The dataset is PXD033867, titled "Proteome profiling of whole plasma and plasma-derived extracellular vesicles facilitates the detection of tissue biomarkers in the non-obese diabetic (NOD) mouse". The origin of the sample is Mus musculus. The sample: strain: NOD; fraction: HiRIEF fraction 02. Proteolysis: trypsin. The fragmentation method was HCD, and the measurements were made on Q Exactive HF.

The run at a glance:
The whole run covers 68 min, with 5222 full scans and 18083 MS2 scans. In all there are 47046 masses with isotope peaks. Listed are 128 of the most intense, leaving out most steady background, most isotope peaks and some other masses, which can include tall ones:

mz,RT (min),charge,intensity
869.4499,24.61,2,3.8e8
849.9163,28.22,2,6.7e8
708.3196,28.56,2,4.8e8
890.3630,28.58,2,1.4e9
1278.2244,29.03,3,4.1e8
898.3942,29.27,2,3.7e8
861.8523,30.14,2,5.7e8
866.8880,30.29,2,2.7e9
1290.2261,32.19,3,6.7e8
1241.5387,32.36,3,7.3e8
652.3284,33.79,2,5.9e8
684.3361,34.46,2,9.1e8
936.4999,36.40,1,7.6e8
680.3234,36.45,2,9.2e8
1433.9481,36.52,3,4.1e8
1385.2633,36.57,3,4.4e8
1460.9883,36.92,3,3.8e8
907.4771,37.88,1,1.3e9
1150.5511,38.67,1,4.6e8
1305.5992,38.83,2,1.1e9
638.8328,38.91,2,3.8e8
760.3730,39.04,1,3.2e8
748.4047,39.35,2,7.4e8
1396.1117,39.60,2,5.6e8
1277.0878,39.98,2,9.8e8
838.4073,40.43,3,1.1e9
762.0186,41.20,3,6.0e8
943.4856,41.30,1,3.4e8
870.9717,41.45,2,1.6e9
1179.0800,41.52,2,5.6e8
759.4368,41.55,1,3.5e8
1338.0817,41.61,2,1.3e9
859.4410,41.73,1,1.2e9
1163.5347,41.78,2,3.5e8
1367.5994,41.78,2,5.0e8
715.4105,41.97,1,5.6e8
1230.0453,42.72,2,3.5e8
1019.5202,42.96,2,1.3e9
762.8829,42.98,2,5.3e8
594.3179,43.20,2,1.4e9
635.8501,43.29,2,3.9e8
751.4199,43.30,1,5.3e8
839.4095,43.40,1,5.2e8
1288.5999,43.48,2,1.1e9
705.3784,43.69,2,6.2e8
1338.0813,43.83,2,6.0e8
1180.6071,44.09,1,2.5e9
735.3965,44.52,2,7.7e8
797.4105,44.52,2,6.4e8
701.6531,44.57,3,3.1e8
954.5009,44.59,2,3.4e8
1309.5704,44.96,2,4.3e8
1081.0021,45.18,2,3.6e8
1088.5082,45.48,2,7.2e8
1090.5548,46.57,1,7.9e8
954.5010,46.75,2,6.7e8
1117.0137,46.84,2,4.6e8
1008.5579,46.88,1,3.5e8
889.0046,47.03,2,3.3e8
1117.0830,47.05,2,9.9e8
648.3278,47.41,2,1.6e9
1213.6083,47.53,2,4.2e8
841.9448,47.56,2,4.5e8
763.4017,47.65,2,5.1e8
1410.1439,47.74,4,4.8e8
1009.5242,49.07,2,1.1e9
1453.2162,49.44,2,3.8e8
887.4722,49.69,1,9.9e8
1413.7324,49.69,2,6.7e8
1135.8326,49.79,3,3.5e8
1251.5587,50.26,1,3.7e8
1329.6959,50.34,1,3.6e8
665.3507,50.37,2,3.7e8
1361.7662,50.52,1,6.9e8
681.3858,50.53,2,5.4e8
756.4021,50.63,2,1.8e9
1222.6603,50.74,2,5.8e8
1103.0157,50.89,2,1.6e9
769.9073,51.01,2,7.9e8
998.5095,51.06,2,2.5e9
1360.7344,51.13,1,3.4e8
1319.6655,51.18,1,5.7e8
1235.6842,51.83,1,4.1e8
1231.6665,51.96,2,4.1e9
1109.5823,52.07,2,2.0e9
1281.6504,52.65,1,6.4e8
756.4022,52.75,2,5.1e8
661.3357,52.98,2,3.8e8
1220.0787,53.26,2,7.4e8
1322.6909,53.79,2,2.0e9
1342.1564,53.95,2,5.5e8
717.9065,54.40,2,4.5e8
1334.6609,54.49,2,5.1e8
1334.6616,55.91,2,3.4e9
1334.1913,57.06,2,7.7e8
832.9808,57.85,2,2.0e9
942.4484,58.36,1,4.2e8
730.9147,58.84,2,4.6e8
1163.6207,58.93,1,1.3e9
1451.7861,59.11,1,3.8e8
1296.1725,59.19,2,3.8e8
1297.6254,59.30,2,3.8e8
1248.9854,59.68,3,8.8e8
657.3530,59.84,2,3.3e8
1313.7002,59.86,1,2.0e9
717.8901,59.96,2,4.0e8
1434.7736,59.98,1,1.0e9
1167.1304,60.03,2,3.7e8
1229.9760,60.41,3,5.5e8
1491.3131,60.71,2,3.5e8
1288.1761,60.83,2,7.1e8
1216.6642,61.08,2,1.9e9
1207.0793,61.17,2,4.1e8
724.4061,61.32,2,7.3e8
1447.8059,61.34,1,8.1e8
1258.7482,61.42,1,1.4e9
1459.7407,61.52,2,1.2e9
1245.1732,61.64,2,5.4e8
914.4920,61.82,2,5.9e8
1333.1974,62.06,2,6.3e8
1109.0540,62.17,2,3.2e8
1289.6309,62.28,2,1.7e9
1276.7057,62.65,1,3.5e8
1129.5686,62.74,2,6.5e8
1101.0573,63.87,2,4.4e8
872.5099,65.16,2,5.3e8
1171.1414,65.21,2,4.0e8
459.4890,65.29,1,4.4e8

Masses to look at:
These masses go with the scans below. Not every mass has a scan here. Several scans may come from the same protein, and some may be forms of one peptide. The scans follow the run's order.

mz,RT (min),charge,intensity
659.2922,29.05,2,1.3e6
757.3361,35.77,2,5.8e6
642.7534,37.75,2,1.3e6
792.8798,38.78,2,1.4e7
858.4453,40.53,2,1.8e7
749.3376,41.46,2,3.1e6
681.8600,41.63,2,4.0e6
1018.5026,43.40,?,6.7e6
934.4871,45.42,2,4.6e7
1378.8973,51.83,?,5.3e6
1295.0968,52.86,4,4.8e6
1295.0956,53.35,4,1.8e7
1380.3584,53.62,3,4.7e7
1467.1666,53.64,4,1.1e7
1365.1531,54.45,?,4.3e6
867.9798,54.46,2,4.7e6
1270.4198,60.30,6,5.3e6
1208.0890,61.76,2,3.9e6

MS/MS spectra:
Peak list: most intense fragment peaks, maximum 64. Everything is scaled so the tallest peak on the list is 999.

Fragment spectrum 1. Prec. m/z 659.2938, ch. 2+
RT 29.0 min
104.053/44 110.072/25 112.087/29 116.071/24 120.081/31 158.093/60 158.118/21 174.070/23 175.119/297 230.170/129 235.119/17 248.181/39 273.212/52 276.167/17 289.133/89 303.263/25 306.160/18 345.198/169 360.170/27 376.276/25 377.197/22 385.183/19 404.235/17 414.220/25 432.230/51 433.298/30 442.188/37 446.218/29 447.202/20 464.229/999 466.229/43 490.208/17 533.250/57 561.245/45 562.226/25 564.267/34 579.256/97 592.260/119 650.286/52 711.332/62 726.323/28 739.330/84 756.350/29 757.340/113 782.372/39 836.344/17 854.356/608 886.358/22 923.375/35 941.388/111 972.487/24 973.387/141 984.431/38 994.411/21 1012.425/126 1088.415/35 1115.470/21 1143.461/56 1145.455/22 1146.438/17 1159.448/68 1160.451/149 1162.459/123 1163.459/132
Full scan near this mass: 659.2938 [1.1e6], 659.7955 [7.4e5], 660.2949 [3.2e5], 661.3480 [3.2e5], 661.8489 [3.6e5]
Identified fragments: 175.119 y1, 306.160 y2, 377.197 y3, 464.229 y4, 579.256 y5, 726.323 y6, 886.358 y7, 973.387 y8, 345.198 b1, 432.230 b2, 592.260 b3, 739.330 b4, 854.356 b5, 941.388 b6, 1012.425 b7, 1143.461 b8, 158.093 y1-NH3, 289.133 y2-NH3, 360.170 y3-NH3, 446.218 y4-H2O, 447.202 y4-NH3, 561.245 y5-H2O, 562.226 y5-NH3, 414.220 b2-H2O, 836.344 b5-H2O, 923.375 b6-H2O, 994.411 b7-H2O, 404.235 a2, 564.267 a3, 711.332 a4, 984.431 a7, 1115.470 a8, 650.286 precursor-H2O²⁺, 104.053 immonium M, 112.087 immonium R-NH3, 120.081 immonium F, 230.170 intact tag
Top candidate: [+229.1629]-DSC[+57.0215]FN[+0.9840]SAMR (confidence 0.99)
From: Interleukin-1 receptor accessory protein (Il1rap, Q61730)

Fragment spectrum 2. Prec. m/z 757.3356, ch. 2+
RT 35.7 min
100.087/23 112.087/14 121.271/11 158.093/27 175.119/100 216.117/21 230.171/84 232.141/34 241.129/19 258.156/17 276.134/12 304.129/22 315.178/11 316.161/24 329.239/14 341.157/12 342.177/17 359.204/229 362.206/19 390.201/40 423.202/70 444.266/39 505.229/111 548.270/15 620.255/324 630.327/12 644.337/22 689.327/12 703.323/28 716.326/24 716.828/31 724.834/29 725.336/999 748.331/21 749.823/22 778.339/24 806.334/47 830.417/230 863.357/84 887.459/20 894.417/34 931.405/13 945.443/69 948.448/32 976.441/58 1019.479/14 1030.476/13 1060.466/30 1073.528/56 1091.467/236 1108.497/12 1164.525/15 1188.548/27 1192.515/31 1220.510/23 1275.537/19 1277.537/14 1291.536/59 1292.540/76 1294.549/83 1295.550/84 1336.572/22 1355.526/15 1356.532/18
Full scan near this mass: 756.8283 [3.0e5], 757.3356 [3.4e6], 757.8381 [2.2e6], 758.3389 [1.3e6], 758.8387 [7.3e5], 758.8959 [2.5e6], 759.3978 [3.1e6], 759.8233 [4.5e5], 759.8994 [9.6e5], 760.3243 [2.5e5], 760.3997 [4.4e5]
Identified fragments: 175.119 y1, 423.202 y3, 894.417 y7, 390.201 b1, 505.229 b2, 620.255 b3, 806.334 b4, 863.357 b5, 976.441 b6, 1091.467 b7, 1192.515 b8, 158.093 y1-NH3, 258.156 y2-CH4SO, 359.204 y3-CH4SO, 644.337 y6-CH4SO, 830.417 y7-CH4SO, 945.443 y8-CH4SO, 1060.466 y9-CH4SO, 362.206 a1, 778.339 a4, 948.448 a6, 1164.525 a8, 725.336 precursor-CH4SO²⁺, 748.331 precursor-H2O²⁺, 112.087 immonium R-NH3, 230.171 intact tag
Top candidate: [+229.1629]-C[+57.0215]DDWGLDTM[+15.9949]R (confidence 0.99)
From: Interleukin-1 receptor accessory protein (Il1rap, Q61730)

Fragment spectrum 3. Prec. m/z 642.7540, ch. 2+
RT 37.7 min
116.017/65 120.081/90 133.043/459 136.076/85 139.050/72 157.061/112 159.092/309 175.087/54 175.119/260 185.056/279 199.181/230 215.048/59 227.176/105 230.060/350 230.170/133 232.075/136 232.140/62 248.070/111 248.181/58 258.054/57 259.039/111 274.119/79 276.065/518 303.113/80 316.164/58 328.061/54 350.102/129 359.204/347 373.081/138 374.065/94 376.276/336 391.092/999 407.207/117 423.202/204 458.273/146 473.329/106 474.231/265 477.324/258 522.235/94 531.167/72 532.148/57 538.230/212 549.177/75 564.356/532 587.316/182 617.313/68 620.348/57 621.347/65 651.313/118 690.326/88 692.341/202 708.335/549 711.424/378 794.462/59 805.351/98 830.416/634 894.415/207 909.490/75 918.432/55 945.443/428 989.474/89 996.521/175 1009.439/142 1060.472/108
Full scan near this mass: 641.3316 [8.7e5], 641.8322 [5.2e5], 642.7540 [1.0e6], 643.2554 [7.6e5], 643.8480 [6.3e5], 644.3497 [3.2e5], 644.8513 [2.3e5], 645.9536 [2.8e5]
Relative to scan 2, this peptide measures about 229.16 Da lighter. Shared peaks include scan 2's y1, y3 and y7. Shifted by that mass: scan 2's b2 to 276.065, b3 to 391.092.
Identified fragments: 175.119 y1, 423.202 y3, 538.230 y4, 651.313 y5, 708.335 y6, 894.415 y7, 1009.439 y8, 276.065 b2, 391.092 b3, 359.204 y3-CH4SO, 474.231 y4-CH4SO, 587.316 y5-CH4SO, 690.326 y6-H2O, 830.416 y7-CH4SO, 945.443 y8-CH4SO, 1060.472 y9-CH4SO, 258.054 b2-H2O, 373.081 b3-H2O, 133.043 a1, 248.070 a2, 159.092 immonium W
Top candidate: C[+57.0215]DDWGLDTM[+15.9949]R (confidence 0.99)
From: Interleukin-1 receptor accessory protein (Il1rap, Q61730)

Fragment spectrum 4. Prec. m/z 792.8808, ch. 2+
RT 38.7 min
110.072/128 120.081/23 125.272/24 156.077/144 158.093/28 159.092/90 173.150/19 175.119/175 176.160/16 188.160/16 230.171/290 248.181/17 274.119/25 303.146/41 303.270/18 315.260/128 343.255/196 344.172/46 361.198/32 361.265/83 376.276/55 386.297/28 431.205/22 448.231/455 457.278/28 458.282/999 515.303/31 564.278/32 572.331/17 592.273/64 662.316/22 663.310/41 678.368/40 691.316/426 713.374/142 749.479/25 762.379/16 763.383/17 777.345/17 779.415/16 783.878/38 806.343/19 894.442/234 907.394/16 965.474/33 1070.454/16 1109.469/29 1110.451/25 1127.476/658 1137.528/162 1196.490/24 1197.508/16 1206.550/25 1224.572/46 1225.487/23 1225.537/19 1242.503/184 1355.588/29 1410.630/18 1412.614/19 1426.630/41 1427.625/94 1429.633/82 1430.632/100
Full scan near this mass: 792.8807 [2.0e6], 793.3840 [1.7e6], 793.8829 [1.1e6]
Identified fragments: 175.119 y1, 361.198 y2, 448.231 y3, 691.316 y6, 806.343 y7, 907.394 y8, 1070.454 y9, 1127.476 y10, 1242.503 y11, 343.255 b1, 458.282 b2, 515.303 b3, 678.368 b4, 779.415 b5, 894.442 b6, 965.474 b7, 1137.528 b9, 1410.630 b11, 158.093 y1-NH3, 344.172 y2-NH3, 431.205 y3-NH3, 1109.469 y10-H2O, 1110.451 y10-NH3, 1225.487 y11-NH3, 1206.550 b10-H2O, 315.260 a1, 783.878 precursor-H2O²⁺, 274.119 internal SW, 159.092 immonium W, 230.171 intact tag
Top candidate: [+229.1629]-LN[+0.9840]GYTDAGDSWR (confidence 0.99)
From: Angiotensin-converting enzyme (Ace, P09470)

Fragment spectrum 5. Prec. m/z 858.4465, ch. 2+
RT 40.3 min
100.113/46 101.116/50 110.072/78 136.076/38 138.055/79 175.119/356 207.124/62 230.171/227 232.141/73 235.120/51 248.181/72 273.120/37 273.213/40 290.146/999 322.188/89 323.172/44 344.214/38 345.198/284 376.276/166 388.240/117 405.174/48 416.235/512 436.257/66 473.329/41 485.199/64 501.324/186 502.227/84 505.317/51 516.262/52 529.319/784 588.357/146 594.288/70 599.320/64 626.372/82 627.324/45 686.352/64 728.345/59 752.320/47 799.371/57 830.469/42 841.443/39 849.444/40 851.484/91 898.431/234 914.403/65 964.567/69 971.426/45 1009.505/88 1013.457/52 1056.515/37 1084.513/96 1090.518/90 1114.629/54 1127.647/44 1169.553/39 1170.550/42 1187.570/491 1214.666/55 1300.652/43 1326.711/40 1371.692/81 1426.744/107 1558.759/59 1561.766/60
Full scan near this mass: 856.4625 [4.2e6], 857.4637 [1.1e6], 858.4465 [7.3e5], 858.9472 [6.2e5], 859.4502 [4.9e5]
Identified fragments: 175.119 y1, 290.146 y2, 405.174 y3, 502.227 y4, 752.320 y6, 1090.518 y9, 1187.570 y10, 594.288 y10²⁺, 1300.652 y11, 1371.692 y12, 686.352 y12²⁺, 345.198 b1, 416.235 b2, 529.319 b3, 626.372 b4, 851.484 b6, 964.567 b7, 1214.666 b9, 1426.744 b11, 273.120 y2-NH3, 485.199 y4-NH3, 1169.553 y10-H2O, 1170.550 y10-NH3, 388.240 a2, 501.324 a3, 849.444 precursor-H2O²⁺, 323.172 internal PPQ, 436.257 internal LPPQ, 599.320 internal PPQIY, 136.076 immonium Y, 230.171 intact tag
Top candidate: [+229.1629]-DALPPQIYSPN[+0.9840]DR (confidence 0.99)
From: Interleukin-1 receptor accessory protein (Il1rap, Q61730)

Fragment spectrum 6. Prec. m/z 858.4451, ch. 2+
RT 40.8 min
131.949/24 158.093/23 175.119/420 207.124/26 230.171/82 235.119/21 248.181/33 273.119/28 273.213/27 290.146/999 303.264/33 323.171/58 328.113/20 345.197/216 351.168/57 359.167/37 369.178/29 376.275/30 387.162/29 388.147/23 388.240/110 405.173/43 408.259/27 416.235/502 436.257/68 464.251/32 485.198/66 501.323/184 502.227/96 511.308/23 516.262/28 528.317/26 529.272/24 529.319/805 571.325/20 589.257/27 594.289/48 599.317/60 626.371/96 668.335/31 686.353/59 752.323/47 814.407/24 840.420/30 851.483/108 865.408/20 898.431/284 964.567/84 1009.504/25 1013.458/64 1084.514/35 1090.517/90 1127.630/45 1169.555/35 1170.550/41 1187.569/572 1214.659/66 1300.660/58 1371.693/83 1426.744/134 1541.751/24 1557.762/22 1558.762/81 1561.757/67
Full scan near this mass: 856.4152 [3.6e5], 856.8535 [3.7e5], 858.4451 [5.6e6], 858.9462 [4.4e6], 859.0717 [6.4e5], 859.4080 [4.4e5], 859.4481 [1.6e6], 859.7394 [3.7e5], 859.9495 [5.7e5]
The same precursor as scan 5. Shared peaks include scan 5's y4, y6, y9, y10, y10²⁺, y11, y12 and y12²⁺.
Identified fragments: 175.119 y1, 290.146 y2, 405.173 y3, 502.227 y4, 589.257 y5, 752.323 y6, 865.408 y7, 1090.517 y9, 1187.569 y10, 594.289 y10²⁺, 1300.660 y11, 1371.693 y12, 686.353 y12²⁺, 345.197 b1, 416.235 b2, 529.319 b3, 626.371 b4, 851.483 b6, 964.567 b7, 1127.630 b8, 1214.659 b9, 1426.744 b11, 158.093 y1-NH3, 273.119 y2-NH3, 387.162 y3-H2O, 388.147 y3-NH3, 485.198 y4-NH3, 1169.555 y10-H2O, 1170.550 y10-NH3, 511.308 b3-H2O, 388.240 a2, 501.323 a3, 323.171 internal PPQ, 328.113 internal PN[+0.9840]D, 436.257 internal LPPQ, 599.317 internal PPQIY, 230.171 intact tag
Top candidate: [+229.1629]-DALPPQIYSPN[+0.9840]DR (confidence 0.99)
From: Interleukin-1 receptor accessory protein (Il1rap, Q61730)

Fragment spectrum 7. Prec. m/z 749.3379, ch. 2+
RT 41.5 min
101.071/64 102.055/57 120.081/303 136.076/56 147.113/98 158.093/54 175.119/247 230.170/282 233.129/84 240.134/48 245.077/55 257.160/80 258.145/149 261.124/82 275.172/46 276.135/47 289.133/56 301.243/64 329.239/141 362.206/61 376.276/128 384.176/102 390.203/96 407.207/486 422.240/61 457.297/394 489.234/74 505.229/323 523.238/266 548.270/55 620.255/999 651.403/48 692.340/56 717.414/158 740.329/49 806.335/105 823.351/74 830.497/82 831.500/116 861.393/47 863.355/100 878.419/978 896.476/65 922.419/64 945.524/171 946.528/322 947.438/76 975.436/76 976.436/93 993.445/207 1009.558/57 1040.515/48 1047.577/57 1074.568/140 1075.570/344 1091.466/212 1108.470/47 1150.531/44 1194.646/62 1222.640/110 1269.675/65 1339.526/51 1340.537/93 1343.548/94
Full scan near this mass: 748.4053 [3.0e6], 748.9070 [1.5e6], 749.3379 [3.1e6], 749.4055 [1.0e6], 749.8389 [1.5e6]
Against scan 2, the neutral mass is about 16.00 Da lighter. The peaks in common include scan 2's b1, b2, b3, b4, b5, b6, b7 and y1. Shifted by that mass: that scan's y3 to 407.207, y7 to 878.419.
Identified fragments: 175.119 y1, 407.207 y3, 692.340 y6, 878.419 y7, 993.445 y8, 1108.470 y9, 390.203 b1, 505.229 b2, 620.255 b3, 806.335 b4, 863.355 b5, 976.436 b6, 1091.466 b7, 158.093 y1-NH3, 289.133 y2-NH3, 861.393 y7-NH3, 975.436 y8-H2O, 362.206 a1, 740.329 precursor-H2O²⁺, 230.170 intact tag
Top candidate: [+229.1629]-C[+57.0215]DDWGLDTMR (confidence 0.99)
From: Interleukin-1 receptor accessory protein (Il1rap, Q61730)

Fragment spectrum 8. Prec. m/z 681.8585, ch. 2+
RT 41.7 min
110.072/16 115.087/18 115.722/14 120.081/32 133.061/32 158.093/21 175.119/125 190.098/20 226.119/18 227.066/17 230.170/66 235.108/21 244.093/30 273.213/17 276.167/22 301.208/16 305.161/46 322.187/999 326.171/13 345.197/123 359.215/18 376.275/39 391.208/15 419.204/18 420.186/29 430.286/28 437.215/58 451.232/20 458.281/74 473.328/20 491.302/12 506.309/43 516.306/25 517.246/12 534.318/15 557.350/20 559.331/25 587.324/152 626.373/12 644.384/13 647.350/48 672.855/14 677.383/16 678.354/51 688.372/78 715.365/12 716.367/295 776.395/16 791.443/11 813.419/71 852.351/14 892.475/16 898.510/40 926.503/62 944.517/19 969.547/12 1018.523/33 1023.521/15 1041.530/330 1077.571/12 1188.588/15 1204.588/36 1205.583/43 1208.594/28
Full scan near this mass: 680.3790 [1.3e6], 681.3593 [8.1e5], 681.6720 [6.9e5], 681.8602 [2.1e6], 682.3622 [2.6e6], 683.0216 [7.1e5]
Identified fragments: 175.119 y1, 322.187 y2, 437.215 y3, 647.350 y5, 776.395 y6, 1018.523 y8, 345.197 b1, 458.281 b2, 587.324 b3, 716.367 b4, 813.419 b5, 926.503 b6, 1041.530 b7, 158.093 y1-NH3, 305.161 y2-NH3, 419.204 y3-H2O, 420.186 y3-NH3, 1023.521 b7-H2O, 430.286 a2, 559.331 a3, 688.372 a4, 898.510 a6, 672.855 precursor-H2O²⁺, 326.171 internal PIN[+0.9840], 120.081 immonium F, 230.170 intact tag
Top candidate: [+229.1629]-DLEEPIN[+0.9840]FR (confidence 0.99)
From: Interleukin-1 receptor accessory protein (Il1rap, Q61730)

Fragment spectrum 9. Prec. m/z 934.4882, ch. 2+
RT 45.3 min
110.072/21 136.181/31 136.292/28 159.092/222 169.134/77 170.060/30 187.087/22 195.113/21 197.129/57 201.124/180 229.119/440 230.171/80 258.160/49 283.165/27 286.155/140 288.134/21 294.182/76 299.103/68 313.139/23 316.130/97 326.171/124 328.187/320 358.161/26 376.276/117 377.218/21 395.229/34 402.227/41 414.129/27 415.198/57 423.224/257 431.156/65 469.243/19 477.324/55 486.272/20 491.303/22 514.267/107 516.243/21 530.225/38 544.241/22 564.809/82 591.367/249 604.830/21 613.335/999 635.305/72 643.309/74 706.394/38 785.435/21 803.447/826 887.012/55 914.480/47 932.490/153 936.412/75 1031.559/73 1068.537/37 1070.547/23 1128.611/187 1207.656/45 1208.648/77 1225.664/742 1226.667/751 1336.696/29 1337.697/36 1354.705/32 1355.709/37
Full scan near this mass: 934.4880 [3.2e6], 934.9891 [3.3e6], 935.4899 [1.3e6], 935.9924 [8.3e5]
Identified fragments: 376.276 y1, 477.324 y2, 591.367 y3, 706.394 y4, 803.447 y5, 932.490 y6, 1031.559 y7, 1128.611 y8, 564.809 y8²⁺, 1225.664 y9, 613.335 y9²⁺, 1354.705 y10, 229.119 b2, 328.187 b3, 514.267 b4, 643.309 b5, 785.435 y5-H2O, 914.480 y6-H2O, 1207.656 y9-H2O, 1208.648 y9-NH3, 1336.696 y10-H2O, 201.124 a2, 486.272 a4, 169.134 internal PV-CO, 195.113 internal PP, 197.129 internal PV, 258.160 internal VW-CO, 286.155 internal VW, 288.134 internal WE-CO, 294.182 internal PPV, 316.130 internal WE, 326.171 internal PVE, 415.198 internal VWE, 423.224 internal EPPV, 635.305 internal PPVEPD, 159.092 immonium W, 230.171 intact tag, 1226.667 y9+i, 1337.697 y10-H2O+i, 1355.709 y10+i
Top candidate: DIVWEPPVEPDNTK[+229.1629] (confidence 0.99)
From: Inter alpha-trypsin inhibitor, heavy chain 4 (Itih4, A6X935)

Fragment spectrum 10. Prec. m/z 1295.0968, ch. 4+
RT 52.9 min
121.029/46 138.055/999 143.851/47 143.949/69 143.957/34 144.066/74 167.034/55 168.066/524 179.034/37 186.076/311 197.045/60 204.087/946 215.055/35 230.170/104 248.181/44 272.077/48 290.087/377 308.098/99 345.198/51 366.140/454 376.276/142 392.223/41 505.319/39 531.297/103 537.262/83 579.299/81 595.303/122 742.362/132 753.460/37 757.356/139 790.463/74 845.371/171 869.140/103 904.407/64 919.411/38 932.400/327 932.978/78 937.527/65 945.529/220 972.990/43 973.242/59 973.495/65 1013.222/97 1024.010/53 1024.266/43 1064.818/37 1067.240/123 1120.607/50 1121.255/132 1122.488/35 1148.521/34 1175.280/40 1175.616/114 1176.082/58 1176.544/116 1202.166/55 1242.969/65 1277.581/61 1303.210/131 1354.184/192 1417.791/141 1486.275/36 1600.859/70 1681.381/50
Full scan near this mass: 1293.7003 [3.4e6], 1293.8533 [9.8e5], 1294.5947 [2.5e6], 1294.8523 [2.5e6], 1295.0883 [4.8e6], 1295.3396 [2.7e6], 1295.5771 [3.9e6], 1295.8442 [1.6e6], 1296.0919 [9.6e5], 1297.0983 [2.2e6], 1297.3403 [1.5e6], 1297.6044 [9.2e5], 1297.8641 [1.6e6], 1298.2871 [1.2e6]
Identified fragments: none made
Top candidate: unknown

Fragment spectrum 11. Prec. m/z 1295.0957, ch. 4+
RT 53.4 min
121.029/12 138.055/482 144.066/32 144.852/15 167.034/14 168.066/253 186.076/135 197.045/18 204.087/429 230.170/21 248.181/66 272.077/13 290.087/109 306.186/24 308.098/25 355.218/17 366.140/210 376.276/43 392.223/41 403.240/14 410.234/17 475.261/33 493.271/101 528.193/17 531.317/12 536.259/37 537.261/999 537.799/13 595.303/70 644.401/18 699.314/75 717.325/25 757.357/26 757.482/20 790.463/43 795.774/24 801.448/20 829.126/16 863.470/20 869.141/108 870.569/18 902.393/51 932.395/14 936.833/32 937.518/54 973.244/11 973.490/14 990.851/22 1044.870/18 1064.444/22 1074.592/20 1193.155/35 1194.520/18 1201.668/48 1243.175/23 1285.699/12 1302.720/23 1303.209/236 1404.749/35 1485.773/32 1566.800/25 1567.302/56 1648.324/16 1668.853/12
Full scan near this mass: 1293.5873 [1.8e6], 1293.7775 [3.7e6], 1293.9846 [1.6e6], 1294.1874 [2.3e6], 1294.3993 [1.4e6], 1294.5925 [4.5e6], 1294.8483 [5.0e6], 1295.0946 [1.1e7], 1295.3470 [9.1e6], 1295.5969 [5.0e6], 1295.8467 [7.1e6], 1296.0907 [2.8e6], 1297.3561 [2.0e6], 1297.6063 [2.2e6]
Identified fragments: 376.276 y1, 790.463 y5, 1074.592 y7, 537.799 y7²⁺, 531.317 b3, 644.401 b4, 757.482 b5, 870.569 b6, 138.055 HexNAc fragment oxonium, 144.066 HexNAc fragment oxonium, 168.066 HexNAc-2H2O oxonium, 186.076 HexNAc-H2O oxonium, 204.087 HexNAc oxonium, 366.140 HexHexNAc oxonium, 528.193 Hex2HexNAc oxonium, 801.448 Y0³⁺, 869.141 Y1³⁺, 936.833 Y2³⁺, 990.851 Y3³⁺, 1044.870 Y4³⁺, 1201.668 Y0²⁺, 1303.209 Y1²⁺, 1404.749 Y2²⁺, 1485.773 Y3²⁺, 1566.800 Y4²⁺, 230.170 intact tag, 1567.302 Y4²⁺+i
Top candidate: [+229.1629]-GLMLLLNDTQHFSNNVK[+229.1629] with an N-glycan of about 2774 Da, composition not settled, taking the precursor as the M+1 isotope peak (confidence 0.90)
From: Inter alpha-trypsin inhibitor, heavy chain 4 (Itih4, A6X935)

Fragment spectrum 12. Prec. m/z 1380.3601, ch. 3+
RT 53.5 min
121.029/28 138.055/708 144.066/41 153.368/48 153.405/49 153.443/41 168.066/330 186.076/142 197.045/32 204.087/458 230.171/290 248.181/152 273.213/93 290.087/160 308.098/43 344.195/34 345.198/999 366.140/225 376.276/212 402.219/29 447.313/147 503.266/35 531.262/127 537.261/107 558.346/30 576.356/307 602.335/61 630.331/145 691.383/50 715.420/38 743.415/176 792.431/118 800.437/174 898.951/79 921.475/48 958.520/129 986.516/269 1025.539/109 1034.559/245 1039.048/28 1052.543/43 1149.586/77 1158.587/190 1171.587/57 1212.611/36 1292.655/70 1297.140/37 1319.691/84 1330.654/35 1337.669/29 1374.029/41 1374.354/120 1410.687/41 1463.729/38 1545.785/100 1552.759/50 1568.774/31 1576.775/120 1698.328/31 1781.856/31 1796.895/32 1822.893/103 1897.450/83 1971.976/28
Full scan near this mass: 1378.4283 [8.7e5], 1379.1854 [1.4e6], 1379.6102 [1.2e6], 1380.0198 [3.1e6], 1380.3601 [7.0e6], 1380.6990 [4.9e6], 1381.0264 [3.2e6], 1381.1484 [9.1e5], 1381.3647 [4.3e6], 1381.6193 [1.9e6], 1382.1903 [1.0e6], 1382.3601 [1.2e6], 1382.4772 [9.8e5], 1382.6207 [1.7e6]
Identified fragments: 376.276 y1, 447.313 y2, 576.356 y3, 691.383 y4, 792.431 y5, 921.475 y6, 1034.559 y7, 1149.586 y8, 1319.691 y10, 1545.785 y12, 1822.893 y14, 1171.587 y19²⁺, 1463.729 y23²⁺, 1576.775 y25²⁺, 1698.328 y27²⁺, 1897.450 y31²⁺, 345.198 b1, 402.219 b2, 531.262 b3, 630.331 b4, 743.415 b5, 800.437 b6, 986.516 b7, 1212.611 b9, 1796.895 b13, 898.951 b13²⁺, 1052.543 b16²⁺, 1158.587 b18²⁺, 1297.140 b20²⁺, 1552.759 b25²⁺, 1781.856 b29²⁺, 558.346 y3-H2O, 503.266 a3, 602.335 a4, 715.420 a5, 958.520 a7, 1374.029 precursor-H2O³⁺, 1374.354 precursor-NH3³⁺, 230.171 intact tag
Top candidate: [+229.1629]-N[+0.9840]GEVLGWPENQWRPPLPDNYPEGIDLETDEAK[+229.1629] selected as M+1 (confidence 0.90)
From: Angiotensin-converting enzyme (Ace, P09470)

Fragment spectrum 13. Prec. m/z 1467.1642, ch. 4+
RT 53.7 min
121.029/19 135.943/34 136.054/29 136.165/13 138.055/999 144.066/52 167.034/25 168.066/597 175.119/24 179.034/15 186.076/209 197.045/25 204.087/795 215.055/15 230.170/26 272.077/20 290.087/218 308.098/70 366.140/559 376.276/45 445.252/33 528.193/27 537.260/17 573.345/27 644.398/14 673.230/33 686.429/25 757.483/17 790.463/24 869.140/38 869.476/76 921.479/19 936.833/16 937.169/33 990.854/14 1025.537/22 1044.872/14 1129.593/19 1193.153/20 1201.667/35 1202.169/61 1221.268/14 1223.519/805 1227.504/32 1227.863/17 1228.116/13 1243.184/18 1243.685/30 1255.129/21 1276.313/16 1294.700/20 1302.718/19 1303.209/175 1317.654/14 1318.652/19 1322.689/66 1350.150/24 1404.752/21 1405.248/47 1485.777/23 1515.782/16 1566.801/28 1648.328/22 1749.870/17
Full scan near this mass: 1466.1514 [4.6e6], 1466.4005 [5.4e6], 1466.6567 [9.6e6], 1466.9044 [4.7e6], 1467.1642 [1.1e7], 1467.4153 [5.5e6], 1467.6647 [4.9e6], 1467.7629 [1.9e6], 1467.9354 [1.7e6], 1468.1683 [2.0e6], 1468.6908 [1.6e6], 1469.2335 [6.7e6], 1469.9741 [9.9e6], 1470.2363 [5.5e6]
Identified fragments: 376.276 y1, 790.463 y5, 644.398 b4, 757.483 b5, 138.055 HexNAc fragment oxonium, 144.066 HexNAc fragment oxonium, 168.066 HexNAc-2H2O oxonium, 186.076 HexNAc-H2O oxonium, 204.087 HexNAc oxonium, 366.140 HexHexNAc oxonium, 528.193 Hex2HexNAc oxonium, 869.140 Y1³⁺, 936.833 Y2³⁺, 990.854 Y3³⁺, 1044.872 Y4³⁺, 1201.667 Y0²⁺, 1303.209 Y1²⁺, 1404.752 Y2²⁺, 1485.777 Y3²⁺, 1566.801 Y4²⁺, 230.170 intact tag, 869.476 Y1³⁺+i, 937.169 Y2³⁺+i, 1202.169 Y0²⁺+i, 1405.248 Y2²⁺+i
Top candidate: [+229.1629]-GLMLLLNDTQHFSNNVK[+229.1629] plus an N-glycan near 3463 Da; its composition is open (confidence 0.90)
From: Inter alpha-trypsin inhibitor, heavy chain 4 (Itih4, A6X935)

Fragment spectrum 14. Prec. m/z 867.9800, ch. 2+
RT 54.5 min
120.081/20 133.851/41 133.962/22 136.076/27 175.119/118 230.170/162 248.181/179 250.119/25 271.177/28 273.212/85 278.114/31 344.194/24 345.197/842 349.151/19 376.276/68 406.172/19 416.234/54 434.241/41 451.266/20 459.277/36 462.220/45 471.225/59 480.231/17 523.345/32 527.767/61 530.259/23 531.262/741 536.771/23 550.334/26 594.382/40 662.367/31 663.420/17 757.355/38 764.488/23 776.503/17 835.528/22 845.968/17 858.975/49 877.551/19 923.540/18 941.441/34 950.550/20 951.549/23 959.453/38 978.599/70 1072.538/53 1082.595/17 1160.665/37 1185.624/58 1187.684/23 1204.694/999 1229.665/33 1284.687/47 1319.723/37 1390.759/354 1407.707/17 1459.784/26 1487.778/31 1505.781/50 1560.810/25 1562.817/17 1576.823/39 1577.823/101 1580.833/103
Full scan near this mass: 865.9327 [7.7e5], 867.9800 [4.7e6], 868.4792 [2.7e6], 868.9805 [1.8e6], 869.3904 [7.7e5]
Identified fragments: 175.119 y1, 451.266 y3, 550.334 y4, 663.420 y5, 776.503 y6, 877.551 y7, 978.599 y8, 1204.694 y10, 1319.723 y11, 1390.759 y12, 345.197 b1, 416.234 b2, 531.262 b3, 757.355 b5, 959.453 b7, 1072.538 b8, 1185.624 b9, 1284.687 b10, 271.177 y2-NH3, 434.241 y3-NH3, 941.441 b7-H2O, 858.975 precursor-H2O²⁺, 136.076 immonium Y, 230.170 intact tag
Top candidate: [+229.1629]-N[+0.9840]ADPETTLLVYLR (confidence 0.99)
From: Xanthine dehydrogenase/oxidase (Xdh, Q00519)

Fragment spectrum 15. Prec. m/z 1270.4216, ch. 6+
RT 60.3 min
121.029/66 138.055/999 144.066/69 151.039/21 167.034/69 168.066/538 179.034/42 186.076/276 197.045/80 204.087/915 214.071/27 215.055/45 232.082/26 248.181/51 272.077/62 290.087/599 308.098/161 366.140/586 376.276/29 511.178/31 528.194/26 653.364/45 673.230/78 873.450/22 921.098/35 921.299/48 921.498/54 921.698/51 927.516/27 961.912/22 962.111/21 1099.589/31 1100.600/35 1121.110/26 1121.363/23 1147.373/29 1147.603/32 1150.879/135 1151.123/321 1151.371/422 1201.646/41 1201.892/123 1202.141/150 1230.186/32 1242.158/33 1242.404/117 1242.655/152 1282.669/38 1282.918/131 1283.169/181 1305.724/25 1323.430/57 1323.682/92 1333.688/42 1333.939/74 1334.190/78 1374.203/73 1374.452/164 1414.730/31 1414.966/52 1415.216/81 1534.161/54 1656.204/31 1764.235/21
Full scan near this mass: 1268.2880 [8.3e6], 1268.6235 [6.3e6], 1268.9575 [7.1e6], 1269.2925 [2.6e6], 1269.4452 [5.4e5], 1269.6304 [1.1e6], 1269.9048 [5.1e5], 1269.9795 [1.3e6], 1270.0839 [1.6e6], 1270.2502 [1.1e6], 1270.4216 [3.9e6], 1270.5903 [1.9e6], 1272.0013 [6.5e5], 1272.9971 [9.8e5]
Identified fragments: none made
Top candidate: none found

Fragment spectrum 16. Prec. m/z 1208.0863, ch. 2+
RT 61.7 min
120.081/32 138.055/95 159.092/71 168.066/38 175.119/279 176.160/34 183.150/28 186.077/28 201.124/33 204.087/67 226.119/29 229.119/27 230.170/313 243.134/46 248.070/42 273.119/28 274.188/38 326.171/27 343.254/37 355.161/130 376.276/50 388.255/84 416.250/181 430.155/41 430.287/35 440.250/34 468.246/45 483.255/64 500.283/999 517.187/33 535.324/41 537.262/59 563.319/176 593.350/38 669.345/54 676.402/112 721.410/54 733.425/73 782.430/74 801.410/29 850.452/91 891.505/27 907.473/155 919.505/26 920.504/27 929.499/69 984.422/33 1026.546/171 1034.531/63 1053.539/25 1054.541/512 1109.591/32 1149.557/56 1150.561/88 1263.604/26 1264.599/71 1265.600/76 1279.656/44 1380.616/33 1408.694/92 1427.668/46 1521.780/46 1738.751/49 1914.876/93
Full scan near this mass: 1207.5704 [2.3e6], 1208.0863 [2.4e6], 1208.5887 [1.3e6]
Identified fragments: 1264.599 y11, 343.254 b1, 430.287 b2, 593.350 b3, 721.410 b4, 850.452 b5, 907.473 b6, 1054.541 b7, 1279.656 b10, 1408.694 b11, 1521.780 b12, 243.134 y2-H2O, 1026.546 a7, 226.119 internal PGA, 355.161 internal PGAE, 468.246 internal PGAEI, 120.081 immonium F, 159.092 immonium W, 230.170 intact tag, 1265.600 y11+i
Top candidate: [+229.1629]-LSYQEGFPGAEISC[+57.0215]WTVEI (confidence 0.90)
From: Inter alpha-trypsin inhibitor, heavy chain 4 (Itih4, A6X935)

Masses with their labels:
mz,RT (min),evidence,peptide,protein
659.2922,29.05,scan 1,[+229.1629]-DSC[+57.0215]FN[+0.9840]SAMR,Il1rap
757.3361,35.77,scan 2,[+229.1629]-C[+57.0215]DDWGLDTM[+15.9949]R,Il1rap
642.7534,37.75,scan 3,C[+57.0215]DDWGLDTM[+15.9949]R,Il1rap
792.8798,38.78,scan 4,[+229.1629]-LN[+0.9840]GYTDAGDSWR,Ace
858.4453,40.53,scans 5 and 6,[+229.1629]-DALPPQIYSPN[+0.9840]DR,Il1rap
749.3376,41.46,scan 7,[+229.1629]-C[+57.0215]DDWGLDTMR,Il1rap
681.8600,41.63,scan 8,[+229.1629]-DLEEPIN[+0.9840]FR,Il1rap
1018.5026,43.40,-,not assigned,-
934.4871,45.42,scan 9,DIVWEPPVEPDNTK[+229.1629],Itih4
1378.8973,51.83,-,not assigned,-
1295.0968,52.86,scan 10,not assigned,-
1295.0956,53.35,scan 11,"[+229.1629]-GLMLLLNDTQHFSNNVK[+229.1629] with an N-glycan of about 2774 Da, composition not settled, taking the precursor as the M+1 isotope peak",Itih4
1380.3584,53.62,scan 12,[+229.1629]-N[+0.9840]GEVLGWPENQWRPPLPDNYPEGIDLETDEAK[+229.1629] selected as M+1,Ace
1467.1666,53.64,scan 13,"[+229.1629]-GLMLLLNDTQHFSNNVK[+229.1629], glycosylated (about 3463 Da of glycan, composition uncertain)",Itih4
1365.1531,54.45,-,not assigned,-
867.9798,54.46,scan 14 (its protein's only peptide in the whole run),[+229.1629]-N[+0.9840]ADPETTLLVYLR,Xdh (rests on one peptide)
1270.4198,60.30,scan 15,not assigned,-
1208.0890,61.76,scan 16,[+229.1629]-LSYQEGFPGAEISC[+57.0215]WTVEI,Itih4

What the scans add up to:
- Scans 1, 2, 3, 5, 6, 7 and 8: 4 peptides of Interleukin-1 receptor accessory protein (Il1rap, Q61730). These scans cover residues 24-33, 78-86, 135-143 and 239-251 of its 570 residues.
- Scans 4 and 12: 2 peptides of Angiotensin-converting enzyme (Ace, P09470). These scans cover residues 622-653 and 820-831 of its 1312 residues.
- Scans 9, 11, 13 and 16: 3 peptides of Inter alpha-trypsin inhibitor, heavy chain 4 (Itih4, A6X935). These scans cover residues 868-884, 893-906 and 924-942 of its 942 residues.